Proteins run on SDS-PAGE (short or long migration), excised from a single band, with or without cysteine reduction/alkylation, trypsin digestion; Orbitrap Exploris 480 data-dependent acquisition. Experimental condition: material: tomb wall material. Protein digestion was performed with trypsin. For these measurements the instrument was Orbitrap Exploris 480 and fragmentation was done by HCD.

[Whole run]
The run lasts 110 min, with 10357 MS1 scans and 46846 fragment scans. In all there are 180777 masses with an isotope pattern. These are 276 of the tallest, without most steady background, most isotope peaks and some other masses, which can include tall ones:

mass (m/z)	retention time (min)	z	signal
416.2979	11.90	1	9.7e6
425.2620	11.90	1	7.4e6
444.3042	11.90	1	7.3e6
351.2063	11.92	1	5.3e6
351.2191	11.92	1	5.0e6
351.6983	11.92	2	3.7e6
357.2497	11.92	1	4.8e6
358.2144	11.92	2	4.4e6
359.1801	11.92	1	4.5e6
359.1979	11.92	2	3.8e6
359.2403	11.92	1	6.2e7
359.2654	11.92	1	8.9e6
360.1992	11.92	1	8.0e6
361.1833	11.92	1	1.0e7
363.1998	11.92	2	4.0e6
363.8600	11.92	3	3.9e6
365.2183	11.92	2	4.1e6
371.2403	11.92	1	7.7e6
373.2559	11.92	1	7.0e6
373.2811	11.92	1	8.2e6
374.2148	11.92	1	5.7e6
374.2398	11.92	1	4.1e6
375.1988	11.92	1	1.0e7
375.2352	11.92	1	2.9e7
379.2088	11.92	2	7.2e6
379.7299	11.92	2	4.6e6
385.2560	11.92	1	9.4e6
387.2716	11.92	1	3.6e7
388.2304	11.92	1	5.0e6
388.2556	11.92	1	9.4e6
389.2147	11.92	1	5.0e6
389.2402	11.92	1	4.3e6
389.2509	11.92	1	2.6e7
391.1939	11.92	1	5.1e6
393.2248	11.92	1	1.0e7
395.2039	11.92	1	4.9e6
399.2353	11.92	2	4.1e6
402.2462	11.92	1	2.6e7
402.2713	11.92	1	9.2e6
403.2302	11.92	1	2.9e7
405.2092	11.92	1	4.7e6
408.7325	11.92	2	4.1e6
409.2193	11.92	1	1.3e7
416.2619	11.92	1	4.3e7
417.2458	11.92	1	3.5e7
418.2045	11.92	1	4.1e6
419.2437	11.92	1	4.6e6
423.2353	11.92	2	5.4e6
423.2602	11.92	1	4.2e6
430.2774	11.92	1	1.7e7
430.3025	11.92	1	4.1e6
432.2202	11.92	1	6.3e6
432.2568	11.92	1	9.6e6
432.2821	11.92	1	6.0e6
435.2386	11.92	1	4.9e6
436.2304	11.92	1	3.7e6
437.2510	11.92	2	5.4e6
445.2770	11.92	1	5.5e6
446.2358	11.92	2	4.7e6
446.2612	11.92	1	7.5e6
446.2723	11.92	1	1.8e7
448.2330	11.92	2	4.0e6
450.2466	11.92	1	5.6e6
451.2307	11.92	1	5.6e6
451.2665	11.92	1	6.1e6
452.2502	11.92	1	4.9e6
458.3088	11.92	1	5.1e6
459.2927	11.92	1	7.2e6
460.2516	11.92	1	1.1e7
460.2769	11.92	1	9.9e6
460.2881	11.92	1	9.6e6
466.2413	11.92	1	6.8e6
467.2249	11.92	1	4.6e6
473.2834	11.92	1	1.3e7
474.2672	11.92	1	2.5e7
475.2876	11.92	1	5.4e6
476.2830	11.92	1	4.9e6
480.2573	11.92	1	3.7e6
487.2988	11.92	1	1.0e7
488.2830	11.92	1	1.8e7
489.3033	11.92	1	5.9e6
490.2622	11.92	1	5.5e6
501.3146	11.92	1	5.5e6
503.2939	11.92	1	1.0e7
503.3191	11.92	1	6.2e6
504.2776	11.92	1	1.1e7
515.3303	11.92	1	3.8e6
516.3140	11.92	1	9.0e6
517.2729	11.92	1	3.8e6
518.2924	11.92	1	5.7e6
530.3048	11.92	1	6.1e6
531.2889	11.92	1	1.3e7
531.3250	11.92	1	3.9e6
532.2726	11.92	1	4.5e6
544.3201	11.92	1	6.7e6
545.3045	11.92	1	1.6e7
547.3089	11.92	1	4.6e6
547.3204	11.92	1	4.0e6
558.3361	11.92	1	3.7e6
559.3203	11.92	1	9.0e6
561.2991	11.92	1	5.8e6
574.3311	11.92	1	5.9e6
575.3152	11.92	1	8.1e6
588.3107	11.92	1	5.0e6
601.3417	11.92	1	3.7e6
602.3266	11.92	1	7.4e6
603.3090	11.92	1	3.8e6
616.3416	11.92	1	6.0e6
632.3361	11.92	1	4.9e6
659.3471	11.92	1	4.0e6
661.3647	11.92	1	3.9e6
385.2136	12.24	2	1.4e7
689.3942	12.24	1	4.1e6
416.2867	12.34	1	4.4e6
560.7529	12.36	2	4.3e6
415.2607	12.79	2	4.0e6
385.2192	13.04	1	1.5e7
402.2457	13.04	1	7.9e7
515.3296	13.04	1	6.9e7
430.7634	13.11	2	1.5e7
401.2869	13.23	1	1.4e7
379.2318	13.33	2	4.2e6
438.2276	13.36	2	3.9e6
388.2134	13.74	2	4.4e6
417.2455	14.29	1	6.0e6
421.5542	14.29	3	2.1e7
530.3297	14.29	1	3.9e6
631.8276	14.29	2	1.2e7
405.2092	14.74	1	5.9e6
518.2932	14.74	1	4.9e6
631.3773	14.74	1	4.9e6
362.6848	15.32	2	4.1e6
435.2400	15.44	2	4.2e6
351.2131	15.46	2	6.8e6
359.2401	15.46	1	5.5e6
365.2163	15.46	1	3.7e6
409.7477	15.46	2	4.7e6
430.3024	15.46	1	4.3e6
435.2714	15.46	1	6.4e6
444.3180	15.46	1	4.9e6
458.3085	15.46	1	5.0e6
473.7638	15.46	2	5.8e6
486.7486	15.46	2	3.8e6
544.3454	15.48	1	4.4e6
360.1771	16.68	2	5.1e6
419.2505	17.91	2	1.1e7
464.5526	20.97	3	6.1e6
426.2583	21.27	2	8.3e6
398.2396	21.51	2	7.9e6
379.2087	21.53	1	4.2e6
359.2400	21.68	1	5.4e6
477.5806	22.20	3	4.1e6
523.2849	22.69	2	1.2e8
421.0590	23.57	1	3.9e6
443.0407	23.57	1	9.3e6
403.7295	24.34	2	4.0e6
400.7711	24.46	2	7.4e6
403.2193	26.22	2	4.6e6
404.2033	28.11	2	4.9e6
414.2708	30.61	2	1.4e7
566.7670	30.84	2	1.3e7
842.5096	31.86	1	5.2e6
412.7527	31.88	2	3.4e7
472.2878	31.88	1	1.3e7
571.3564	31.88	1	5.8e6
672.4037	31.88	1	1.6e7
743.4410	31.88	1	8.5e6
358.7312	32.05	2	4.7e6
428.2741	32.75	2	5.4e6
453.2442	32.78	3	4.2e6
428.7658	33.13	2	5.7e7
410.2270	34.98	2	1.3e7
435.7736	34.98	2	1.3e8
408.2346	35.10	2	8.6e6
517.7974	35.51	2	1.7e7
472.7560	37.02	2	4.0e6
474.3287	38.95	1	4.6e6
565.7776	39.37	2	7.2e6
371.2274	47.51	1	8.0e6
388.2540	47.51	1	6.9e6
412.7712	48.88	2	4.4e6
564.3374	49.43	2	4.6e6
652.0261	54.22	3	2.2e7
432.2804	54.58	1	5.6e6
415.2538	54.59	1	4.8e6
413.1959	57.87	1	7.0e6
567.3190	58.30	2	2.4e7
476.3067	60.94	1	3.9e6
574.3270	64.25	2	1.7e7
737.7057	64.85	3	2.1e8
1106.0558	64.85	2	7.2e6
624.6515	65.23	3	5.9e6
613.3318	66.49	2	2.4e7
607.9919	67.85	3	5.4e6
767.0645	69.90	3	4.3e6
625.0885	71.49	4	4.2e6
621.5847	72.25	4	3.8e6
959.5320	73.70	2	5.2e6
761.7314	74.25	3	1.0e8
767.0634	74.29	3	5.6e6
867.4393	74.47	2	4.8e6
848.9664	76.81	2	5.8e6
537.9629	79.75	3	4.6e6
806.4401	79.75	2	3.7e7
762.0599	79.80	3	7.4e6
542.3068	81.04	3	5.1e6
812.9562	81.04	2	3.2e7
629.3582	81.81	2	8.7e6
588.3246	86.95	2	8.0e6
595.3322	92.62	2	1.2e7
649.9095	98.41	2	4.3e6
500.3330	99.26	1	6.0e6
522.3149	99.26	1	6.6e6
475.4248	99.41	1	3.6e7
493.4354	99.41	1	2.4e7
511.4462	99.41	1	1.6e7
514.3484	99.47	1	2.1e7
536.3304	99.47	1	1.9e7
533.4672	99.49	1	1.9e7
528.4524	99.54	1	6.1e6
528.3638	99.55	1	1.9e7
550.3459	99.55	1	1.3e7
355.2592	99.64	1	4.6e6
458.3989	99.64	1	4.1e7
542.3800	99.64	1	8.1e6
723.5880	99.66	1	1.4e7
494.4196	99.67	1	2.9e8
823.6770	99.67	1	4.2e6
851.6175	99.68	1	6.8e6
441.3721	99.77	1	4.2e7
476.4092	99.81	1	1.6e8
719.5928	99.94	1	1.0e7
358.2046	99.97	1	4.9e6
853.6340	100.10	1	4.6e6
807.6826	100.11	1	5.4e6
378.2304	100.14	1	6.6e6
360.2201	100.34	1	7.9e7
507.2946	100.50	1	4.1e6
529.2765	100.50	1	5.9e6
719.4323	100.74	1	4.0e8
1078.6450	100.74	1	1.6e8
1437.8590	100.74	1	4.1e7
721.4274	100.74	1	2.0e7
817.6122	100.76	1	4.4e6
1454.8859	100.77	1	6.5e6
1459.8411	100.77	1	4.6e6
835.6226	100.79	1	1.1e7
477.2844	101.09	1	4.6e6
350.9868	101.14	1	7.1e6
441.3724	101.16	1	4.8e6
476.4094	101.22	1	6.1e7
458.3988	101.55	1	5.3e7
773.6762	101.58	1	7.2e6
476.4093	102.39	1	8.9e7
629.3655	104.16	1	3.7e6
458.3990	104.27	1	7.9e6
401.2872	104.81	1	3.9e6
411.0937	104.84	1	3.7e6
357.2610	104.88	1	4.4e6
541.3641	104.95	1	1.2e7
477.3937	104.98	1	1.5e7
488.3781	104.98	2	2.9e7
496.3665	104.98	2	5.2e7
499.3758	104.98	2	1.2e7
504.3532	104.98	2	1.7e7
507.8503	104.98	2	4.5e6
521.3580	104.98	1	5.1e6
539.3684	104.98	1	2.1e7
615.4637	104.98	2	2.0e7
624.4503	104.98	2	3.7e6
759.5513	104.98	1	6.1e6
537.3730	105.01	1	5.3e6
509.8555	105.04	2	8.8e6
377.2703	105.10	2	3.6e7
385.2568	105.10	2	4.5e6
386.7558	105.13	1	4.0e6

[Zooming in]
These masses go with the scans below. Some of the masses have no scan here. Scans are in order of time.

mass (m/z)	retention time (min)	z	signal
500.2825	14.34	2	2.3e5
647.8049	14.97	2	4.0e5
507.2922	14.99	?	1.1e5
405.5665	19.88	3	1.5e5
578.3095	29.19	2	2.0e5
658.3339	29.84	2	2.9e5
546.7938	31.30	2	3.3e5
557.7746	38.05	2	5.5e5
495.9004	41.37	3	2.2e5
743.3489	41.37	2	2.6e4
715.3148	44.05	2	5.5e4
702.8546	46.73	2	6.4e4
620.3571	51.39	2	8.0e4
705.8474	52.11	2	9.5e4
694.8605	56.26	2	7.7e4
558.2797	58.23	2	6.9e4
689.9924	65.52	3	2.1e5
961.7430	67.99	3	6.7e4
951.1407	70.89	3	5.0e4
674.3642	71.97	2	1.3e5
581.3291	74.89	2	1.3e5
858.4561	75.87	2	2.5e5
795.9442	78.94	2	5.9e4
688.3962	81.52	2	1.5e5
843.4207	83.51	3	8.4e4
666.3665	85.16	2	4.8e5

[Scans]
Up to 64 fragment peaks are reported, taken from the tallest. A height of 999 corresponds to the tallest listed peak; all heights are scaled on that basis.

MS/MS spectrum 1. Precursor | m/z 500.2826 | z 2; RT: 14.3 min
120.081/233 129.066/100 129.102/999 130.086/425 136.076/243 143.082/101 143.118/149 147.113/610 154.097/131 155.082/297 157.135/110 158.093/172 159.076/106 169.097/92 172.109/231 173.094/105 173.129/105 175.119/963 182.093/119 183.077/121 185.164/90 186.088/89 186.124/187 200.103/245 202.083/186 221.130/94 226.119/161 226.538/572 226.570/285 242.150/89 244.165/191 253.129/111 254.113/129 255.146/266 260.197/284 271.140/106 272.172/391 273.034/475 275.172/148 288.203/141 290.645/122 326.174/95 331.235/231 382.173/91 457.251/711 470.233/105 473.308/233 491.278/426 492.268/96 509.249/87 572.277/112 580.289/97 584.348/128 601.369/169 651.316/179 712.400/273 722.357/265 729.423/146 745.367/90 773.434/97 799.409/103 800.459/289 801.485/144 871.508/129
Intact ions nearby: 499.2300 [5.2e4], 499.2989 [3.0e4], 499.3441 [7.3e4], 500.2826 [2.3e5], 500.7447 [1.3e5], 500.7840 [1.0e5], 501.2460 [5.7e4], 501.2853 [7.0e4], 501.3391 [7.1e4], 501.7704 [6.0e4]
Explained peaks:
  147.113 y1 +K
  260.197 y2 +L
  331.235 y3 +A
  473.308 y5 +AA
  601.369 y6 +Q
  729.423 y7 +Q
  800.459 y8 +A
  871.508 y9 +A
  200.103 b2 +QA
  271.140 b3 +A
  129.102 y1-H2O
  130.086 y1-NH3
  584.348 y6-NH3
  712.400 y7-NH3
  182.093 b2-H2O
  183.077 b2-NH3
  253.129 b3-H2O
  254.113 b3-NH3
  382.173 b4-NH3
  509.249 b5-H2O
  580.289 b6-H2O
  651.316 b7-H2O
  722.357 b8-H2O
  172.109 a2
  491.278 parent-H2O 2+
What it could be:
  QAAQQAAALK | almost certain

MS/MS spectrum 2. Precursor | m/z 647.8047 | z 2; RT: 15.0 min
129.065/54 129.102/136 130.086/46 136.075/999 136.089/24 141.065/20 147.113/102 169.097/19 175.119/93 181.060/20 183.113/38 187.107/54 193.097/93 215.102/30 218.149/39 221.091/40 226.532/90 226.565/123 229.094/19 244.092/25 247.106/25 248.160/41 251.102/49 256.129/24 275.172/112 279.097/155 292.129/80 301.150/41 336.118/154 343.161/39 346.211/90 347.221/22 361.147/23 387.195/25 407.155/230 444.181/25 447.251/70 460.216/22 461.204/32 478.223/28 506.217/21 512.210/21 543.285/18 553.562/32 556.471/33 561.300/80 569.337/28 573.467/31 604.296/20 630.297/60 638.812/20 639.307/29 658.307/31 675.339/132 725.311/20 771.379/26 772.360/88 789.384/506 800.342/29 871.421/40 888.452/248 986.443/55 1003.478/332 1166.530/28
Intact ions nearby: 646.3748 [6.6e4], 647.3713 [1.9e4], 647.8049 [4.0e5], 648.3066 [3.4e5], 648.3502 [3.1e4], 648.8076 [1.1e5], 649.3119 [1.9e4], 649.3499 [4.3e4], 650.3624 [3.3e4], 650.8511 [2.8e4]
Explained peaks:
  147.113 y1 +K
  218.149 y2 +A
  275.172 y3 +G
  346.211 y4 +A
  447.251 y5 +T
  561.300 y6 +N
  675.339 y7 +N
  789.384 y8 +N
  888.452 y9 +V
  1003.478 y10 +D
  1166.530 y11 +Y
  129.065 b2 +AG
  292.129 b3 +Y
  407.155 b4 +D
  506.217 b5 +V
  129.102 y1-H2O
  130.086 y1-NH3
  543.285 y6-H2O
  658.307 y7-NH3
  771.379 y8-H2O
  772.360 y8-NH3
  871.421 y9-NH3
  986.443 y10-NH3
  187.107 internal-DV-CO
  193.097 internal-GY-CO
  215.102 internal-DV
  221.091 internal-GY
  229.094 internal-NN
  251.102 internal-YD-CO
  279.097 internal-YD
  301.150 internal-TAGA
  336.118 internal-GYD
  444.181 internal-NNNT
  136.075 imm Y
What it could be:
  AGYDVNNNTAGAK | almost certain

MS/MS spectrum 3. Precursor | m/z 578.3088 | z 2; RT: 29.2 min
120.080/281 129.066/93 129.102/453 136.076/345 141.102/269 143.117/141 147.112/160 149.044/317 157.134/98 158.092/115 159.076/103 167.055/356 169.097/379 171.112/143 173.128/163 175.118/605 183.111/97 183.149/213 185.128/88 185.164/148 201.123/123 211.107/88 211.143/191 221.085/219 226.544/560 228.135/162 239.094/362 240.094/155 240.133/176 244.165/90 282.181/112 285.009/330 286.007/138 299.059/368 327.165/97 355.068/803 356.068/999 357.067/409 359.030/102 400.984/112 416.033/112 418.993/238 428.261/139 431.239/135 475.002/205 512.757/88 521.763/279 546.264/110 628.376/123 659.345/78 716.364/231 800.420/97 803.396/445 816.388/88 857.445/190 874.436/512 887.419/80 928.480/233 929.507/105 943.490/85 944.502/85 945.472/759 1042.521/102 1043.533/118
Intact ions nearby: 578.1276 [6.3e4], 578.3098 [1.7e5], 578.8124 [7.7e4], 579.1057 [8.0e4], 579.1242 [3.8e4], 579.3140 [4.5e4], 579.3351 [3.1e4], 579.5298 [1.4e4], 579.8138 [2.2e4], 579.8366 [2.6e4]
Explained peaks:
  175.118 y1 +R
  428.261 y4 +PGV
  628.376 y6 +TV
  800.420 y8 +GD
  857.445 y9 +G
  928.480 y10 +A
  1042.521 y11 +N
  521.763 y11 2+
  228.135 b2 +LN
  158.092 y1-NH3
  512.757 y11-H2O 2+
  211.107 b2-NH3
  1043.533 y11 iso1
What it could be:
  LNAGGDTVPGVR | almost certain

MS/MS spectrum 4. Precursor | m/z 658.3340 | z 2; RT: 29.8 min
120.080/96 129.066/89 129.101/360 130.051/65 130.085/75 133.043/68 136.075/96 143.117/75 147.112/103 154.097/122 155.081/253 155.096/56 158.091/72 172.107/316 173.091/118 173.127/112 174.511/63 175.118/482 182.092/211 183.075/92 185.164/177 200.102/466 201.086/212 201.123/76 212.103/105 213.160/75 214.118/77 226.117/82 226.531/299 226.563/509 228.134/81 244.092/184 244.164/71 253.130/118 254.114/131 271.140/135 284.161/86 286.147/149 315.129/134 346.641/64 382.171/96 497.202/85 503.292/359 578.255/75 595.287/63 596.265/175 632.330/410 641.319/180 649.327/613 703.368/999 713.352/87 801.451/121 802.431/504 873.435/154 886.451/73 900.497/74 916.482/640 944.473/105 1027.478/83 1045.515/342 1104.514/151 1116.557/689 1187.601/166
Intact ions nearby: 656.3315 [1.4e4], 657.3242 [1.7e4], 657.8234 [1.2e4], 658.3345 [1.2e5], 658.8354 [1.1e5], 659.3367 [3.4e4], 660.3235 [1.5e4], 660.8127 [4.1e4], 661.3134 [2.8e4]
Explained peaks:
  175.118 y1 +R
  503.292 y4 +SLQ
  632.330 y5 +E
  703.368 y6 +A
  802.431 y7 +V
  916.482 y8 +N
  1045.515 y9 +E
  1116.557 y10 +A
  1187.601 y11 +A
  200.102 b2 +QA
  271.140 b3 +A
  158.091 y1-NH3
  286.147 y2-NH3
  182.092 b2-H2O
  183.075 b2-NH3
  253.130 b3-H2O
  254.114 b3-NH3
  382.171 b4-H2O
  497.202 b5-NH3
  595.287 b6-H2O
  596.265 b6-NH3
  172.107 a2
  649.327 parent-H2O 2+
  173.091 internal-AE-CO
  173.127 internal-SL-CO
  201.086 internal-AE
  201.123 internal-SL
  214.118 internal-NV
  244.092 internal-EN
  315.129 internal-AEN
What it could be:
  QAAENVAESLQR | almost certain

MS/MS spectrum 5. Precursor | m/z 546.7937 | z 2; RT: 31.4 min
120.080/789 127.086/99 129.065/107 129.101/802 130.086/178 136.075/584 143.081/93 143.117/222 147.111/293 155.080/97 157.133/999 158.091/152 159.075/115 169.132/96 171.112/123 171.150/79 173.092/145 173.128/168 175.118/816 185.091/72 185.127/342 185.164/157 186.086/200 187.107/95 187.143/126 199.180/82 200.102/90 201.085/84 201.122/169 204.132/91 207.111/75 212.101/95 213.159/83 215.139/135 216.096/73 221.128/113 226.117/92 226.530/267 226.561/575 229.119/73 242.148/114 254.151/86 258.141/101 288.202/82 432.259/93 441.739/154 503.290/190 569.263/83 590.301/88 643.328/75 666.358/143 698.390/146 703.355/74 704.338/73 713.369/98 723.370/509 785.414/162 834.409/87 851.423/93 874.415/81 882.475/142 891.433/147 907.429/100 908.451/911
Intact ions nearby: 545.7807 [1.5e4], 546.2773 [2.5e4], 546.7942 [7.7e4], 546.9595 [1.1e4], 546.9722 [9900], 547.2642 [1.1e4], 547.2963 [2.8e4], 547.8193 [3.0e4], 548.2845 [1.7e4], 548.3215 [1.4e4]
Explained peaks:
  175.118 y1 +R
  288.202 y2 +L
  432.259 y4 +SG
  503.290 y5 +A
  666.358 y6 +Y
  723.370 y7 +G
  851.423 y8 +Q
  908.451 y9 +G
  185.127 b2 +AI
  242.148 b3 +G
  590.301 b6 +QGY
  158.091 y1-NH3
  834.409 y8-NH3
  891.433 y9-NH3
  643.328 b7-H2O
  157.133 a2
  143.117 internal-IG-CO
  159.075 internal-AS
  171.112 internal-IG
  186.086 internal-GQ
  216.096 internal-ASG
  258.141 internal-SGL
  136.075 imm Y
What it could be:
  AIGQGYASGLR | almost certain

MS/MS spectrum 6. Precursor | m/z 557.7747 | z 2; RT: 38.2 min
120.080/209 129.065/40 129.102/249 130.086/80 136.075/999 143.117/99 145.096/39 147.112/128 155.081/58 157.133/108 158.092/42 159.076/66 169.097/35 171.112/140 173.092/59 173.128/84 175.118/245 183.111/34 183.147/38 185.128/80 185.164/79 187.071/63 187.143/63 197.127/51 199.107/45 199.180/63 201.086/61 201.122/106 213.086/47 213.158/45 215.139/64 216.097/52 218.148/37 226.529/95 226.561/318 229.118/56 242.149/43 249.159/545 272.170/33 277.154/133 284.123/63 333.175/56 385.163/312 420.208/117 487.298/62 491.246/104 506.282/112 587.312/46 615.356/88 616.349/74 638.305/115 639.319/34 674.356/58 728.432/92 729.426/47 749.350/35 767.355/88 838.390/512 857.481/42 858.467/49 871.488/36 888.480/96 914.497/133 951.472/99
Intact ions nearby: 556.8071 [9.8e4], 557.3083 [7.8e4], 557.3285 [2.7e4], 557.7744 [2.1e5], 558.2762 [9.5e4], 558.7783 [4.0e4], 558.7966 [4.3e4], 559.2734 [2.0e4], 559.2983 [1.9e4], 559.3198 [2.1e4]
Explained peaks:
  147.112 y1 +K
  333.175 y3 +GE
  420.208 y4 +S
  491.246 y5 +A
  638.305 y6 +F
  767.355 y7 +E
  838.390 y8 +A
  951.472 y9 +L
  277.154 b2 +YL
  129.102 y1-H2O
  130.086 y1-NH3
  749.350 y7-H2O
  249.159 a2
  157.133 internal-LA-CO
  159.076 internal-AS
  173.092 internal-AE-CO
  185.128 internal-LA
  187.071 internal-GE
  201.086 internal-AE
  216.097 internal-ASG
  120.080 imm F
  136.075 imm Y
What it could be:
  YLAEFASGEK | almost certain

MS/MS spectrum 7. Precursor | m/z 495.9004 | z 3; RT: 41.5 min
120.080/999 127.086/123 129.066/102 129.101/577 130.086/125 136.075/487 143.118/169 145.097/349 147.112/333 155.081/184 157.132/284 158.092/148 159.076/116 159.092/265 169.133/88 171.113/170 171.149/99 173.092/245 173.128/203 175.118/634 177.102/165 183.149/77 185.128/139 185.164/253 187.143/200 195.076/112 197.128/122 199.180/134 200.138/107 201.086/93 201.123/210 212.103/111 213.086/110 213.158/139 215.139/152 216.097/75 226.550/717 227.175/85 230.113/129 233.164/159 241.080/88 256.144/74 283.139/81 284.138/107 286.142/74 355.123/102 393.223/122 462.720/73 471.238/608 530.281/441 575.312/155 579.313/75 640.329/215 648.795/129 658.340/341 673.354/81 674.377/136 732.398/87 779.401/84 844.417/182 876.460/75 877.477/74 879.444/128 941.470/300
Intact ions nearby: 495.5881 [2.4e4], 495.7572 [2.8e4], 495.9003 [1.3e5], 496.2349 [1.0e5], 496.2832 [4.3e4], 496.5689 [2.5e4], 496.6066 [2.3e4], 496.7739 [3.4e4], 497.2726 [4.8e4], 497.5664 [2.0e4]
Explained peaks:
  175.118 y1 +R
  393.223 y3 +FA
  530.281 y4 +H
  658.340 y5 +Q
  844.417 y6 +W
  941.470 y7 +P
  471.238 y7 2+
  173.092 b2 +AT
  158.092 y1-NH3
  462.720 y7-NH3 2+
  648.795 y10-NH3 2+
  155.081 b2-H2O
  283.139 b3-H2O
  145.097 a2
  120.080 imm F
  159.092 imm W
What it could be:
  ATQEDPWQHFAR | almost certain

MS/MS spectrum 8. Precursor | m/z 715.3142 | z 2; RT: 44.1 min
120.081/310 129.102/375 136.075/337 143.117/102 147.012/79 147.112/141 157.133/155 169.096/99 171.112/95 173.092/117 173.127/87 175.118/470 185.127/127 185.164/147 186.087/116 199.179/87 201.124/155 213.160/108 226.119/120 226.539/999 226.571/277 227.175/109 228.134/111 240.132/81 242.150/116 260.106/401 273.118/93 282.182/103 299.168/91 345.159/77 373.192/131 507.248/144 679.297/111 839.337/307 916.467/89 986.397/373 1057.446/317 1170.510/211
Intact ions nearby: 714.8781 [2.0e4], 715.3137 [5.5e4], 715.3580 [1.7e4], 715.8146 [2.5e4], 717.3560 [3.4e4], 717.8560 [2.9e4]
Explained peaks:
  175.118 y1 +R
  507.248 y5
  679.297 y7 +GD
  839.337 y8 +C(+57.02)
  986.397 y9 +F
  1057.446 y10 +A
  1170.510 y11 +L
  260.106 b2 +VC(+57.02)
  373.192 b3 +L
  345.159 internal-C(+57.02)LA
  120.081 imm F
What it could be:
  VC(+57.02)LAFC(+57.02)GDGSTSR | almost certain

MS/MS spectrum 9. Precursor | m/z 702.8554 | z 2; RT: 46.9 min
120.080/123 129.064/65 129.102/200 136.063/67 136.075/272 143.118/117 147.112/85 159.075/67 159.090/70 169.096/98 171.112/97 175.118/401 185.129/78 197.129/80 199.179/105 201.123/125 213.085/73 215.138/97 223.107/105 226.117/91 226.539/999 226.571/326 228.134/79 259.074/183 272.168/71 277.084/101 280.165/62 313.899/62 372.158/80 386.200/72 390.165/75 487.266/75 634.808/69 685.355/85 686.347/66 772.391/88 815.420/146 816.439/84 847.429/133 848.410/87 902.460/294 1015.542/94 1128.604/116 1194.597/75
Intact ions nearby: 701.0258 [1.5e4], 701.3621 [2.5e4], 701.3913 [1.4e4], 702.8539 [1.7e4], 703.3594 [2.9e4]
Explained peaks:
  175.118 y1 +R
  815.420 y7
  902.460 y8 +S
  1015.542 y9 +L
  1128.604 y10 +L
  277.084 b2 +EM(+15.99)
  390.165 b3 +L
  213.085 b2-CH4SO
  259.074 b2-H2O
  372.158 b3-H2O
What it could be:
  EM(+15.99)LLSSEEPVVR | highly likely

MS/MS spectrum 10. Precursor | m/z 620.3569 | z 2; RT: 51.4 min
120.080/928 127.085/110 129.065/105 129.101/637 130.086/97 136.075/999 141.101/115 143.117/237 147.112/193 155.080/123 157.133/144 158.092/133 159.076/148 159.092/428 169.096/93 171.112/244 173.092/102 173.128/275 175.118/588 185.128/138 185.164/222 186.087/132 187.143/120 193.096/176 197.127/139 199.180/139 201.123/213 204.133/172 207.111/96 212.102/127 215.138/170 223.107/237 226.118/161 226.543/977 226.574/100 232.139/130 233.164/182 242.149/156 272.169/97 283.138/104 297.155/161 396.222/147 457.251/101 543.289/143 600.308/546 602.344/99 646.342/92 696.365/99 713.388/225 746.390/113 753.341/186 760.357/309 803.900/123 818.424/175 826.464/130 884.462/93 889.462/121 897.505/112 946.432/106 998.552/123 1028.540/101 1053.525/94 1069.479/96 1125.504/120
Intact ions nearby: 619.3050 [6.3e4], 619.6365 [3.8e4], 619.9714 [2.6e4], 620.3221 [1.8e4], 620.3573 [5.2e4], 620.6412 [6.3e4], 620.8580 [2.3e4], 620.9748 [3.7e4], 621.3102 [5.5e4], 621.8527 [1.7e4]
Explained peaks:
  147.112 y1 +K
  204.133 y2 +G
  543.289 y6
  600.308 y7 +G
  713.388 y8 +I
  826.464 y9 +L
  897.505 y10 +A
  998.552 y11 +T
  129.065 b2 +GA
  242.149 b3 +I
  129.101 y1-H2O
  130.086 y1-NH3
  696.365 y8-NH3
  396.222 b5-H2O
What it could be:
  GAITALIGPNGAGK | almost certain

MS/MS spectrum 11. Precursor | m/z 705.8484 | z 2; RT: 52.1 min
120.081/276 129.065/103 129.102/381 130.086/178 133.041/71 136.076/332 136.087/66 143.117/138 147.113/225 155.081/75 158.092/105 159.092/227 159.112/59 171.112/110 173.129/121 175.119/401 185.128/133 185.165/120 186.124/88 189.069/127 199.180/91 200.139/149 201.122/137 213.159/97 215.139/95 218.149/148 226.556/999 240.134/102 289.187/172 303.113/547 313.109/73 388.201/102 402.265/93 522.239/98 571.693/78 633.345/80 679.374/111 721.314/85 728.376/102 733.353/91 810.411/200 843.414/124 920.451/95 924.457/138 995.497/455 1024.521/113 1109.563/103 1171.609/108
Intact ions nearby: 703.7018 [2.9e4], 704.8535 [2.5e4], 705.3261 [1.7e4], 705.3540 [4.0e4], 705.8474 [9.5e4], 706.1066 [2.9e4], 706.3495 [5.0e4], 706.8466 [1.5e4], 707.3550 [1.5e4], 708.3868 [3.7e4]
Explained peaks:
  147.113 y1 +K
  218.149 y2 +A
  289.187 y3 +A
  402.265 y4 +I
  679.374 y6 +NY
  810.411 y7 +M
  995.497 y9 +GQ
  189.069 b2 +MG
  303.113 b3 +N
  129.102 y1-H2O
  130.086 y1-NH3
  200.139 y2-H2O
  201.122 y2-NH3
  522.239 internal-MNYI
  136.076 imm Y
What it could be:
  MGNLGQMNYIAAK | almost certain

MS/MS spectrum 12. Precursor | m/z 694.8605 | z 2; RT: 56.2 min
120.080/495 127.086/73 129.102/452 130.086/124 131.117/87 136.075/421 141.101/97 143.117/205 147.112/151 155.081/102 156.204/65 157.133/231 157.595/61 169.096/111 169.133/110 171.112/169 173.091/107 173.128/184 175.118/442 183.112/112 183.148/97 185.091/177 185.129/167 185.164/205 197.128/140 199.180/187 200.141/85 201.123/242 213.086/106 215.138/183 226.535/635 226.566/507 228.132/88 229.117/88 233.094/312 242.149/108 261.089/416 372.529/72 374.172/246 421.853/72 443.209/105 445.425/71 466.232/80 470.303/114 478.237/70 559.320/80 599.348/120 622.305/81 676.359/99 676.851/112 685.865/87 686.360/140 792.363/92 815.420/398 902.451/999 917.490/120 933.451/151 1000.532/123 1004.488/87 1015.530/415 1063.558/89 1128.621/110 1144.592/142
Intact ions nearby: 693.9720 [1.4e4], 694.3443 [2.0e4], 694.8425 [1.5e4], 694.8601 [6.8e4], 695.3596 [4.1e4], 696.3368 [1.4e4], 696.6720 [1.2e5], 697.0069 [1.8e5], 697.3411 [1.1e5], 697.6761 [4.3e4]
Compared with scan 9, this peptide measures about 15.99 Da lighter. The peaks in common include that scan's y1, y7, y8, y9 and y10. Moved by the same mass: that scan's b2 to 261.089, b3 to 374.172.
Explained peaks:
  175.118 y1 +R
  470.303 y4 +PVV
  599.348 y5 +E
  815.420 y7 +SE
  902.451 y8 +S
  1015.530 y9 +L
  1128.621 y10 +L
  261.089 b2 +EM
  374.172 b3 +L
  233.094 a2
What it could be:
  EMLLSSEEPVVR | almost certain

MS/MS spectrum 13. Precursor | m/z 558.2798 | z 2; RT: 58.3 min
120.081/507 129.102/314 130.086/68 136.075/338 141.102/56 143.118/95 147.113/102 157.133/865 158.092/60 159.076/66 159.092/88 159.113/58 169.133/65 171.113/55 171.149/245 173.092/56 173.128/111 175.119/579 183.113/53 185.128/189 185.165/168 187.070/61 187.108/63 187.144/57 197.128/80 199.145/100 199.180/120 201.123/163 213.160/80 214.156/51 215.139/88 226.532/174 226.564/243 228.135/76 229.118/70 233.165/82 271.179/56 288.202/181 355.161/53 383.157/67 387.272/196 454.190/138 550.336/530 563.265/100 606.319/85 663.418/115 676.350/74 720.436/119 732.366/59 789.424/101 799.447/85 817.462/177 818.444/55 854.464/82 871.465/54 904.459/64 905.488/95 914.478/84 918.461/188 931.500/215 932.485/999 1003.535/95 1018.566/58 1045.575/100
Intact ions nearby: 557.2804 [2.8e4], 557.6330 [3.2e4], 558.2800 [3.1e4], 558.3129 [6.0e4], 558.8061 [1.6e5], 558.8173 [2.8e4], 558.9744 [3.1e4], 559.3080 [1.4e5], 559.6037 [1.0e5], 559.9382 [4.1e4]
Explained peaks:
  175.119 y1 +R
  563.265 y5
  676.350 y6 +L
  789.424 y7 +L
  904.459 y8 +D
  158.092 y1-NH3
  606.319 b6-H2O
What it could be:
  NPDLLADMAR | more likely than not

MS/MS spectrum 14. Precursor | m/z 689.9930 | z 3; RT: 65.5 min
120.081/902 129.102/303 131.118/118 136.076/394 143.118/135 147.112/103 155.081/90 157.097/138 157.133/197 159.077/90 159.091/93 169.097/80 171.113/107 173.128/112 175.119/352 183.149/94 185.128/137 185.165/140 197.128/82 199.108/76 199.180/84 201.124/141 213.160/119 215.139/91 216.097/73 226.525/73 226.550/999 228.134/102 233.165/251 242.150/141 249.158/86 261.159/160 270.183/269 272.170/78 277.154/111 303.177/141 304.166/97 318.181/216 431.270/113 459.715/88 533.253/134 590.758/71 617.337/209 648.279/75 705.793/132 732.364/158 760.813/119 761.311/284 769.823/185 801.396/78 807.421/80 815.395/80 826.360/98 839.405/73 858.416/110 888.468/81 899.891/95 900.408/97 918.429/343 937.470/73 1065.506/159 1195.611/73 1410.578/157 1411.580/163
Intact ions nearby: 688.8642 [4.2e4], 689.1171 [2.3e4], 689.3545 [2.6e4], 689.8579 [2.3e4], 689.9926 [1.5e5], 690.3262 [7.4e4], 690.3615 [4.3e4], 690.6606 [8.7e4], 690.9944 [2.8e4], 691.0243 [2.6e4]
Explained peaks:
  175.119 y1 +R
  303.177 y3 +GA
  431.270 y4 +K
  617.337 y6 +GE
  732.364 y7 +D
  918.429 y9 +GE
  459.715 y9 2+
  1065.506 y10 +F
  533.253 y10 2+
  590.758 y11 2+ +D
  648.279 y12 2+ +D
  1410.578 y13 +D
  705.793 y13 2+
  769.823 y14 2+ +Q
  826.360 y15 2+ +L
  899.891 y16 2+ +F
  157.097 b2 +VG
  270.183 b3 +L
  900.408 y9-H2O
  760.813 y14-H2O 2+
  761.311 y14-NH3 2+
  129.102 a2
  143.118 internal-GL-CO
  171.113 internal-GL
  233.165 internal-LF-CO
  242.150 internal-LQ
  261.159 internal-LF
  318.181 internal-GLF
  120.081 imm F
  1411.580 y13 iso1
What it could be:
  VGLFLQDDDFGEDGEKGAR | almost certain

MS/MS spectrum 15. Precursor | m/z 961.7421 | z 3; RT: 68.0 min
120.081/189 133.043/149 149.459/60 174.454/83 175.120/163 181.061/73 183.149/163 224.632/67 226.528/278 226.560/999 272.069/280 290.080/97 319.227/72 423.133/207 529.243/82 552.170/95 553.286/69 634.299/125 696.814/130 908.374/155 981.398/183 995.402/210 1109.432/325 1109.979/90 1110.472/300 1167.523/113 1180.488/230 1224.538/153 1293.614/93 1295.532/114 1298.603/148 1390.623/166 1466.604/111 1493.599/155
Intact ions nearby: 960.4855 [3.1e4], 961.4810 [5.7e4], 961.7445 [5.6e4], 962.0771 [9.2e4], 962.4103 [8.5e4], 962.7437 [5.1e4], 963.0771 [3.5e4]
Explained peaks:
  175.120 y1 +R
  634.299 y5
  908.374 y7 +C(+57.02)N
  995.402 y8 +S
  1109.432 y9 +N
  1180.488 y10 +A
  1390.623 y12 +PL
  1109.979 y19 2+
  290.080 b2 +(+42.01)-SC(+57.02)
  552.170 b4 +FD
  981.398 b7 +LC(+57.02)R
  1493.599 b12
  272.069 b2-H2O
  423.133 internal-C(+57.02)FD
  120.081 imm F
  133.043 imm C(cam)
What it could be:
  (+42.01)-SC(+57.02)FDLC(+57.02)RPC(+57.02)GPTPLANSC(+57.02)NEAC(+57.02)VR | highly likely

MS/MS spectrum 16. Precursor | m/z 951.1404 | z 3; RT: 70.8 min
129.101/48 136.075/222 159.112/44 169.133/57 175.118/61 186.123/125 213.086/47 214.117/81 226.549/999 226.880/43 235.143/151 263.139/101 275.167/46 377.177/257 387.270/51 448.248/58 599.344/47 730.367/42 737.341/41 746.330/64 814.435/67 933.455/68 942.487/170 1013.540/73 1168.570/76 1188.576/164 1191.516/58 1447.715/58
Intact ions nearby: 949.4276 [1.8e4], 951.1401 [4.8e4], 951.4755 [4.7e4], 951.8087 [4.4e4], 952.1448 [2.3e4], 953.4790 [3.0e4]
Explained peaks:
  175.118 y1 +R
  387.270 y3 +VL
  599.344 y5 +PD
  814.435 y8 +SGA
  942.487 y10 +GA
  1013.540 y11 +A
  1447.715 y15
  1188.576 y23 2+
  263.139 b2 +YV
  377.177 b3 +N
  1168.570 y13-NH3
  235.143 a2
  186.123 internal-VN-CO
  213.086 internal-PD
  214.117 internal-VN
  136.075 imm Y
What it could be:
  YVNVPFDQAQNKFDTAAGASGAPDVLR | highly likely

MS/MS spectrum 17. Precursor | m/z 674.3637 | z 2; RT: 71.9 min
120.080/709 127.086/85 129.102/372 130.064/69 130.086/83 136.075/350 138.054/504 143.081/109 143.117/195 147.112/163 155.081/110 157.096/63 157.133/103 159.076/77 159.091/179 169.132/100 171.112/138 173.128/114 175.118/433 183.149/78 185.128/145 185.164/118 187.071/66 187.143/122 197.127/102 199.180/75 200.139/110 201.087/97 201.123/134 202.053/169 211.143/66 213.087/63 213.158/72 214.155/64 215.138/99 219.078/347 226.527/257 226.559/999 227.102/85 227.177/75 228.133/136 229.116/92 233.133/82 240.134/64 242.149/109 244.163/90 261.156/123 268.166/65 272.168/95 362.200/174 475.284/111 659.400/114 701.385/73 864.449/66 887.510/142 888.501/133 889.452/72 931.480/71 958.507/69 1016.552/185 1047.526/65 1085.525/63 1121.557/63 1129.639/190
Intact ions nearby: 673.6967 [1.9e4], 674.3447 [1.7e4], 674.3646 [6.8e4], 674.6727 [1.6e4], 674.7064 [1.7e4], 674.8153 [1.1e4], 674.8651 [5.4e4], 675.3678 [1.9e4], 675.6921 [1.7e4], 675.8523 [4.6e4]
Explained peaks:
  147.112 y1 +K
  261.156 y3 +GG
  362.200 y4 +T
  475.284 y5 +L
  659.400 y7 +AI
  887.510 y9 +DI
  1016.552 y10 +E
  1129.639 y11 +L
  219.078 b2 +AM(+15.99)
  129.102 y1-H2O
  130.086 y1-NH3
  155.081 b2-CH4SO
  268.166 b3-CH4SO
What it could be:
  AM(+15.99)LEDIAILTGGK | more likely than not
  AM(+15.99)LEDLAILTGGK | less likely
The sequence fits with Ile and with Leu.

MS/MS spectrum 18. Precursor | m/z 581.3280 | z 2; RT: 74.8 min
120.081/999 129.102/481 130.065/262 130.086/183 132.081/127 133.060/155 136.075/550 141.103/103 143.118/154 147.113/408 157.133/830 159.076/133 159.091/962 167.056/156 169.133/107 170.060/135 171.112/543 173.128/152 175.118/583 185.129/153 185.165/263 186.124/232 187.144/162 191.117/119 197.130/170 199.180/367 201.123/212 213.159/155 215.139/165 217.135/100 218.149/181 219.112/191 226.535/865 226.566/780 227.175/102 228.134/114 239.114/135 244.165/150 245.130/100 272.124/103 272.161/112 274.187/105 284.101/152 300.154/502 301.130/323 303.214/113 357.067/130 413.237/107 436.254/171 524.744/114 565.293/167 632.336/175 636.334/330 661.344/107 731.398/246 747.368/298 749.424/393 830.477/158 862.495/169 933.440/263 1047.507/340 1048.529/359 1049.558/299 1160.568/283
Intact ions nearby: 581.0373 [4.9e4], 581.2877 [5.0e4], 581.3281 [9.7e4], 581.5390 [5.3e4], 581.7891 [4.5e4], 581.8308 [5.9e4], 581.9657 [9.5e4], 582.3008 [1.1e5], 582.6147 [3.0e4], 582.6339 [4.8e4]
Explained peaks:
  147.113 y1 +K
  218.149 y2 +A
  436.254 y4 +AF
  565.293 y5 +E
  636.334 y6 +A
  749.424 y7 +L
  862.495 y8 +I
  171.112 b2 +IG
  300.154 b3 +E
  413.237 b4 +I
  129.102 y1-H2O
  130.086 y1-NH3
  201.123 y2-NH3
  731.398 y7-H2O
  143.118 a2
  272.161 a3
  272.124 internal-AEA
  120.081 imm F
What it could be:
  IGEILAEAFAK | almost certain

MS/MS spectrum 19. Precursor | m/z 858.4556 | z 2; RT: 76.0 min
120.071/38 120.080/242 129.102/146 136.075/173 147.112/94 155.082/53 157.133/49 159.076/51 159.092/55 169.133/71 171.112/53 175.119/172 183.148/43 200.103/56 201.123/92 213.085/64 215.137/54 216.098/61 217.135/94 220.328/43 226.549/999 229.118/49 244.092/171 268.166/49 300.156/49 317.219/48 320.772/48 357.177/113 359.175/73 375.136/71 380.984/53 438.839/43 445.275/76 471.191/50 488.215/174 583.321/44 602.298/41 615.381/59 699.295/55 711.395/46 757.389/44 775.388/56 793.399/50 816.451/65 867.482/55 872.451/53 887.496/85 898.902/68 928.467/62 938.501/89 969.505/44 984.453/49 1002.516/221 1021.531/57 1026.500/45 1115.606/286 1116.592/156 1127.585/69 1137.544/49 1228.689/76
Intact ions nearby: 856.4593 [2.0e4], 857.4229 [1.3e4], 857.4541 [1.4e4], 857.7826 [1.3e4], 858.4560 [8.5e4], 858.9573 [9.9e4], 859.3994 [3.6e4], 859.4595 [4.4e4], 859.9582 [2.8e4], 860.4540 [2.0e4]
Explained peaks:
  147.112 y1 +K
  317.219 y3 +AV
  445.275 y5 +GA
  615.381 y7 +GL
  816.451 y9 +SN
  887.496 y10 +A
  1002.516 y11 +D
  1115.606 y12 +L
  1228.689 y13 +I
  359.175 b3 +LMN
  488.215 b4 +E
  129.102 y1-H2O
  793.399 y16-NH3 2+
  471.191 b4-NH3
  217.135 a2
  200.103 internal-GAA
  300.156 internal-LDA
  357.177 internal-NEI
What it could be:
  LMNEILDASNGLGAAVK | more likely than not
  LMNELLDASNGLGAAVK | less likely
The sequence fits with Ile and with Leu.

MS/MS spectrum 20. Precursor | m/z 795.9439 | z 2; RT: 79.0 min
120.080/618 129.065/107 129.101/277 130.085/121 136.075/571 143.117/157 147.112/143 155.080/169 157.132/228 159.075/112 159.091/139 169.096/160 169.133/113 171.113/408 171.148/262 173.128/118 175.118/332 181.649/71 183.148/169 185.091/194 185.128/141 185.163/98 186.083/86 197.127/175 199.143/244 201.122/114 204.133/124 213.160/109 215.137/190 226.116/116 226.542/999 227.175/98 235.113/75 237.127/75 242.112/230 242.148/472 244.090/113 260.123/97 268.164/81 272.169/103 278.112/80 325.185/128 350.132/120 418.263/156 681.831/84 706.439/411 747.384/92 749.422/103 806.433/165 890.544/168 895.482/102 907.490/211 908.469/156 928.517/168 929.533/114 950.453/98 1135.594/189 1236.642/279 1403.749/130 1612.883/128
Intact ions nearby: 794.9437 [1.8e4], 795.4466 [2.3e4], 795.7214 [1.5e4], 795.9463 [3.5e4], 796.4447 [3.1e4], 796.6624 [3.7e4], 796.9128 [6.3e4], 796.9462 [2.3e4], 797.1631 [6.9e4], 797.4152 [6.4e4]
Explained peaks:
  147.112 y1 +K
  204.133 y2 +G
  418.263 y4 +TL
  749.422 y7 +PYA
  806.433 y8 +G
  907.490 y9 +T
  1135.594 y11 +DL
  1236.642 y12 +T
  171.113 b2 +LG
  242.148 b3 +A
  129.101 y1-H2O
  130.085 y1-NH3
  1403.749 y14-NH3
  143.117 a2
  136.075 imm Y
What it could be:
  LGALTDLTGPYATLGK | almost certain

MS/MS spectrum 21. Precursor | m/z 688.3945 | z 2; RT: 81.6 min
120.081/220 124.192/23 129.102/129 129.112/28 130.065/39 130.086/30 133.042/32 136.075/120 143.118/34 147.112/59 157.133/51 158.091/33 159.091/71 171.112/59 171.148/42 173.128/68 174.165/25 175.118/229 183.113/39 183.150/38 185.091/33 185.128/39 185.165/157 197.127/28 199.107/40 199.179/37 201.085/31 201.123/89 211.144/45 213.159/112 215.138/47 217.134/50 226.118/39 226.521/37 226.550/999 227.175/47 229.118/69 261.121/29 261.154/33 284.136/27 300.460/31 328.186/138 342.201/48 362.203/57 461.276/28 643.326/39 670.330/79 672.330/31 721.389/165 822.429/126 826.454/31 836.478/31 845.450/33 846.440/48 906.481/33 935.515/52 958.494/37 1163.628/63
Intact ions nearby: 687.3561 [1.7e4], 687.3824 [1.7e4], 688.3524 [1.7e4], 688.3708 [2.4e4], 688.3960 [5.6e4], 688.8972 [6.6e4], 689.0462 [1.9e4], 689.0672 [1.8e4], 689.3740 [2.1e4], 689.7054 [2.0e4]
Explained peaks:
  147.112 y1 +K
  261.154 y3 +GG
  362.203 y4 +T
  461.276 y5 +V
  721.389 y7 +PY
  822.429 y8 +T
  935.515 y9 +L
  1163.628 y11 +DL
  213.159 b2 +VI
  328.186 b3 +D
  129.102 y1-H2O
  130.086 y1-NH3
  185.165 a2
  342.201 internal-IDL
  136.075 imm Y
What it could be:
  VIDLLTPYVTGGK | almost certain

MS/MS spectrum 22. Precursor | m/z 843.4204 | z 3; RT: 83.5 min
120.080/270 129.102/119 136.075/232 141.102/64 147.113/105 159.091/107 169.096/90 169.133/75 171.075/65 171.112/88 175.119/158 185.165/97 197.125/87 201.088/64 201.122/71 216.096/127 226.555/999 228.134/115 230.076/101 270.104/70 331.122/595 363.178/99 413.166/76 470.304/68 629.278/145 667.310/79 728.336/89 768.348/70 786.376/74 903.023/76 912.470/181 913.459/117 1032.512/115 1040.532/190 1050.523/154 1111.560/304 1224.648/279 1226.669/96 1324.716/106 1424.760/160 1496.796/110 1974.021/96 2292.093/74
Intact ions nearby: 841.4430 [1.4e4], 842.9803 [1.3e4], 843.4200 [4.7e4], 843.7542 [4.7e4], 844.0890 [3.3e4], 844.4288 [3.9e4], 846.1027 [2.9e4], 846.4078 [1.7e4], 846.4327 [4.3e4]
Explained peaks:
  175.119 y1 +R
  363.178 y3 +GM
  629.278 y5 +HE
  728.336 y6 +V
  912.470 y8 +AL
  1040.532 y9 +Q
  1111.560 y10 +A
  1224.648 y11 +L
  1424.760 y13 +TV
  216.096 b2 +TN
  331.122 b3 +D
  413.166 b4-NH3
  228.134 internal-VAG
  230.076 internal-GDG
What it could be:
  TNDVAGDGTTTATVLAQALVHEGMR | highly likely

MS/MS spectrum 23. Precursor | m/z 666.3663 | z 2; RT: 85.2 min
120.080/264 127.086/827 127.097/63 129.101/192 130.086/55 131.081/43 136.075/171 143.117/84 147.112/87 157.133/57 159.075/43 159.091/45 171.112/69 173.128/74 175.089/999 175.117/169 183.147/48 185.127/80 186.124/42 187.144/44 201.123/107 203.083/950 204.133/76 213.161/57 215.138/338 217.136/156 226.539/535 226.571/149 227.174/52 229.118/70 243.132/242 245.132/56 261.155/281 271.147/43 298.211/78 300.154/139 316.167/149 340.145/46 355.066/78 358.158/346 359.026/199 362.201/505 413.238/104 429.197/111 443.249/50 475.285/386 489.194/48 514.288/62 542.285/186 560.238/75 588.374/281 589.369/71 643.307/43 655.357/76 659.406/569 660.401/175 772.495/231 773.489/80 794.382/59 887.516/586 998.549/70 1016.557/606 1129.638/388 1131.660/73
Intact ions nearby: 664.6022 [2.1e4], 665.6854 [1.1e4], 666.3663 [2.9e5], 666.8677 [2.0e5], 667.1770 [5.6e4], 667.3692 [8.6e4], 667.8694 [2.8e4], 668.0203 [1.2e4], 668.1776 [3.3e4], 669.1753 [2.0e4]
Explained peaks:
  147.112 y1 +K
  204.133 y2 +G
  261.155 y3 +G
  362.201 y4 +T
  475.285 y5 +L
  588.374 y6 +I
  659.406 y7 +A
  772.495 y8 +I
  887.516 y9 +D
  1016.557 y10 +E
  1129.638 y11 +L
  203.083 b2 +AM
  316.167 b3 +L
  560.238 b5 +ED
  129.101 y1-H2O
  130.086 y1-NH3
  186.124 y2-H2O
  998.549 y10-H2O
  175.089 a2
  131.081 internal-TG-CO
  157.133 internal-IA-CO
  159.075 internal-TG
  185.127 internal-IA
  187.144 internal-LT-CO
  201.123 internal-DI-CO
  215.138 internal-LT
  217.136 internal-ML-CO
  227.174 internal-IL
  229.118 internal-DI
  243.132 internal-LE
  245.132 internal-ML
  298.211 internal-IAI
  300.154 internal-DIA
  358.158 internal-LED
  413.238 internal-DIAI
  429.197 internal-EDIA
What it could be:
  AMLEDIAILTGGK | more likely than not
  AMLEDLAILTGGK | less likely
The sequence fits with Ile and with Leu.

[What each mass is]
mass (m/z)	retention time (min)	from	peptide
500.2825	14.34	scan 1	QAAQQAAALK
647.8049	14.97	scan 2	AGYDVNNNTAGAK
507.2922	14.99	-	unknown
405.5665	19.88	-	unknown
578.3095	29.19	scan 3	LNAGGDTVPGVR
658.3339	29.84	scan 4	QAAENVAESLQR
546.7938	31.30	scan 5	AIGQGYASGLR
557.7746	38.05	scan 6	YLAEFASGEK
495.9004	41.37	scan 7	ATQEDPWQHFAR
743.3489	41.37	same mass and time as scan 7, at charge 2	ATQEDPWQHFAR
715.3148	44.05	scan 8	VC(+57.02)LAFC(+57.02)GDGSTSR
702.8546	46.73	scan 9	EM(+15.99)LLSSEEPVVR
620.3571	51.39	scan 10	GAITALIGPNGAGK
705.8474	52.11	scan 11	MGNLGQMNYIAAK
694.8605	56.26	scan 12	EMLLSSEEPVVR
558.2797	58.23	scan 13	NPDLLADMAR (uncertain)
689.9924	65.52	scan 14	VGLFLQDDDFGEDGEKGAR
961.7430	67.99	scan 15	(+42.01)-SC(+57.02)FDLC(+57.02)RPC(+57.02)GPTPLANSC(+57.02)NEAC(+57.02)VR
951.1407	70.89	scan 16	YVNVPFDQAQNKFDTAAGASGAPDVLR
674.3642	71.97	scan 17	AM(+15.99)LEDIAILTGGK (I or L uncertain)
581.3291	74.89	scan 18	IGEILAEAFAK
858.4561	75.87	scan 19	LMNEILDASNGLGAAVK (I or L uncertain)
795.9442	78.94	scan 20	LGALTDLTGPYATLGK
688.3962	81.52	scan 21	VIDLLTPYVTGGK
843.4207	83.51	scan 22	TNDVAGDGTTTATVLAQALVHEGMR
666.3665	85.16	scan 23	AMLEDIAILTGGK (I or L uncertain)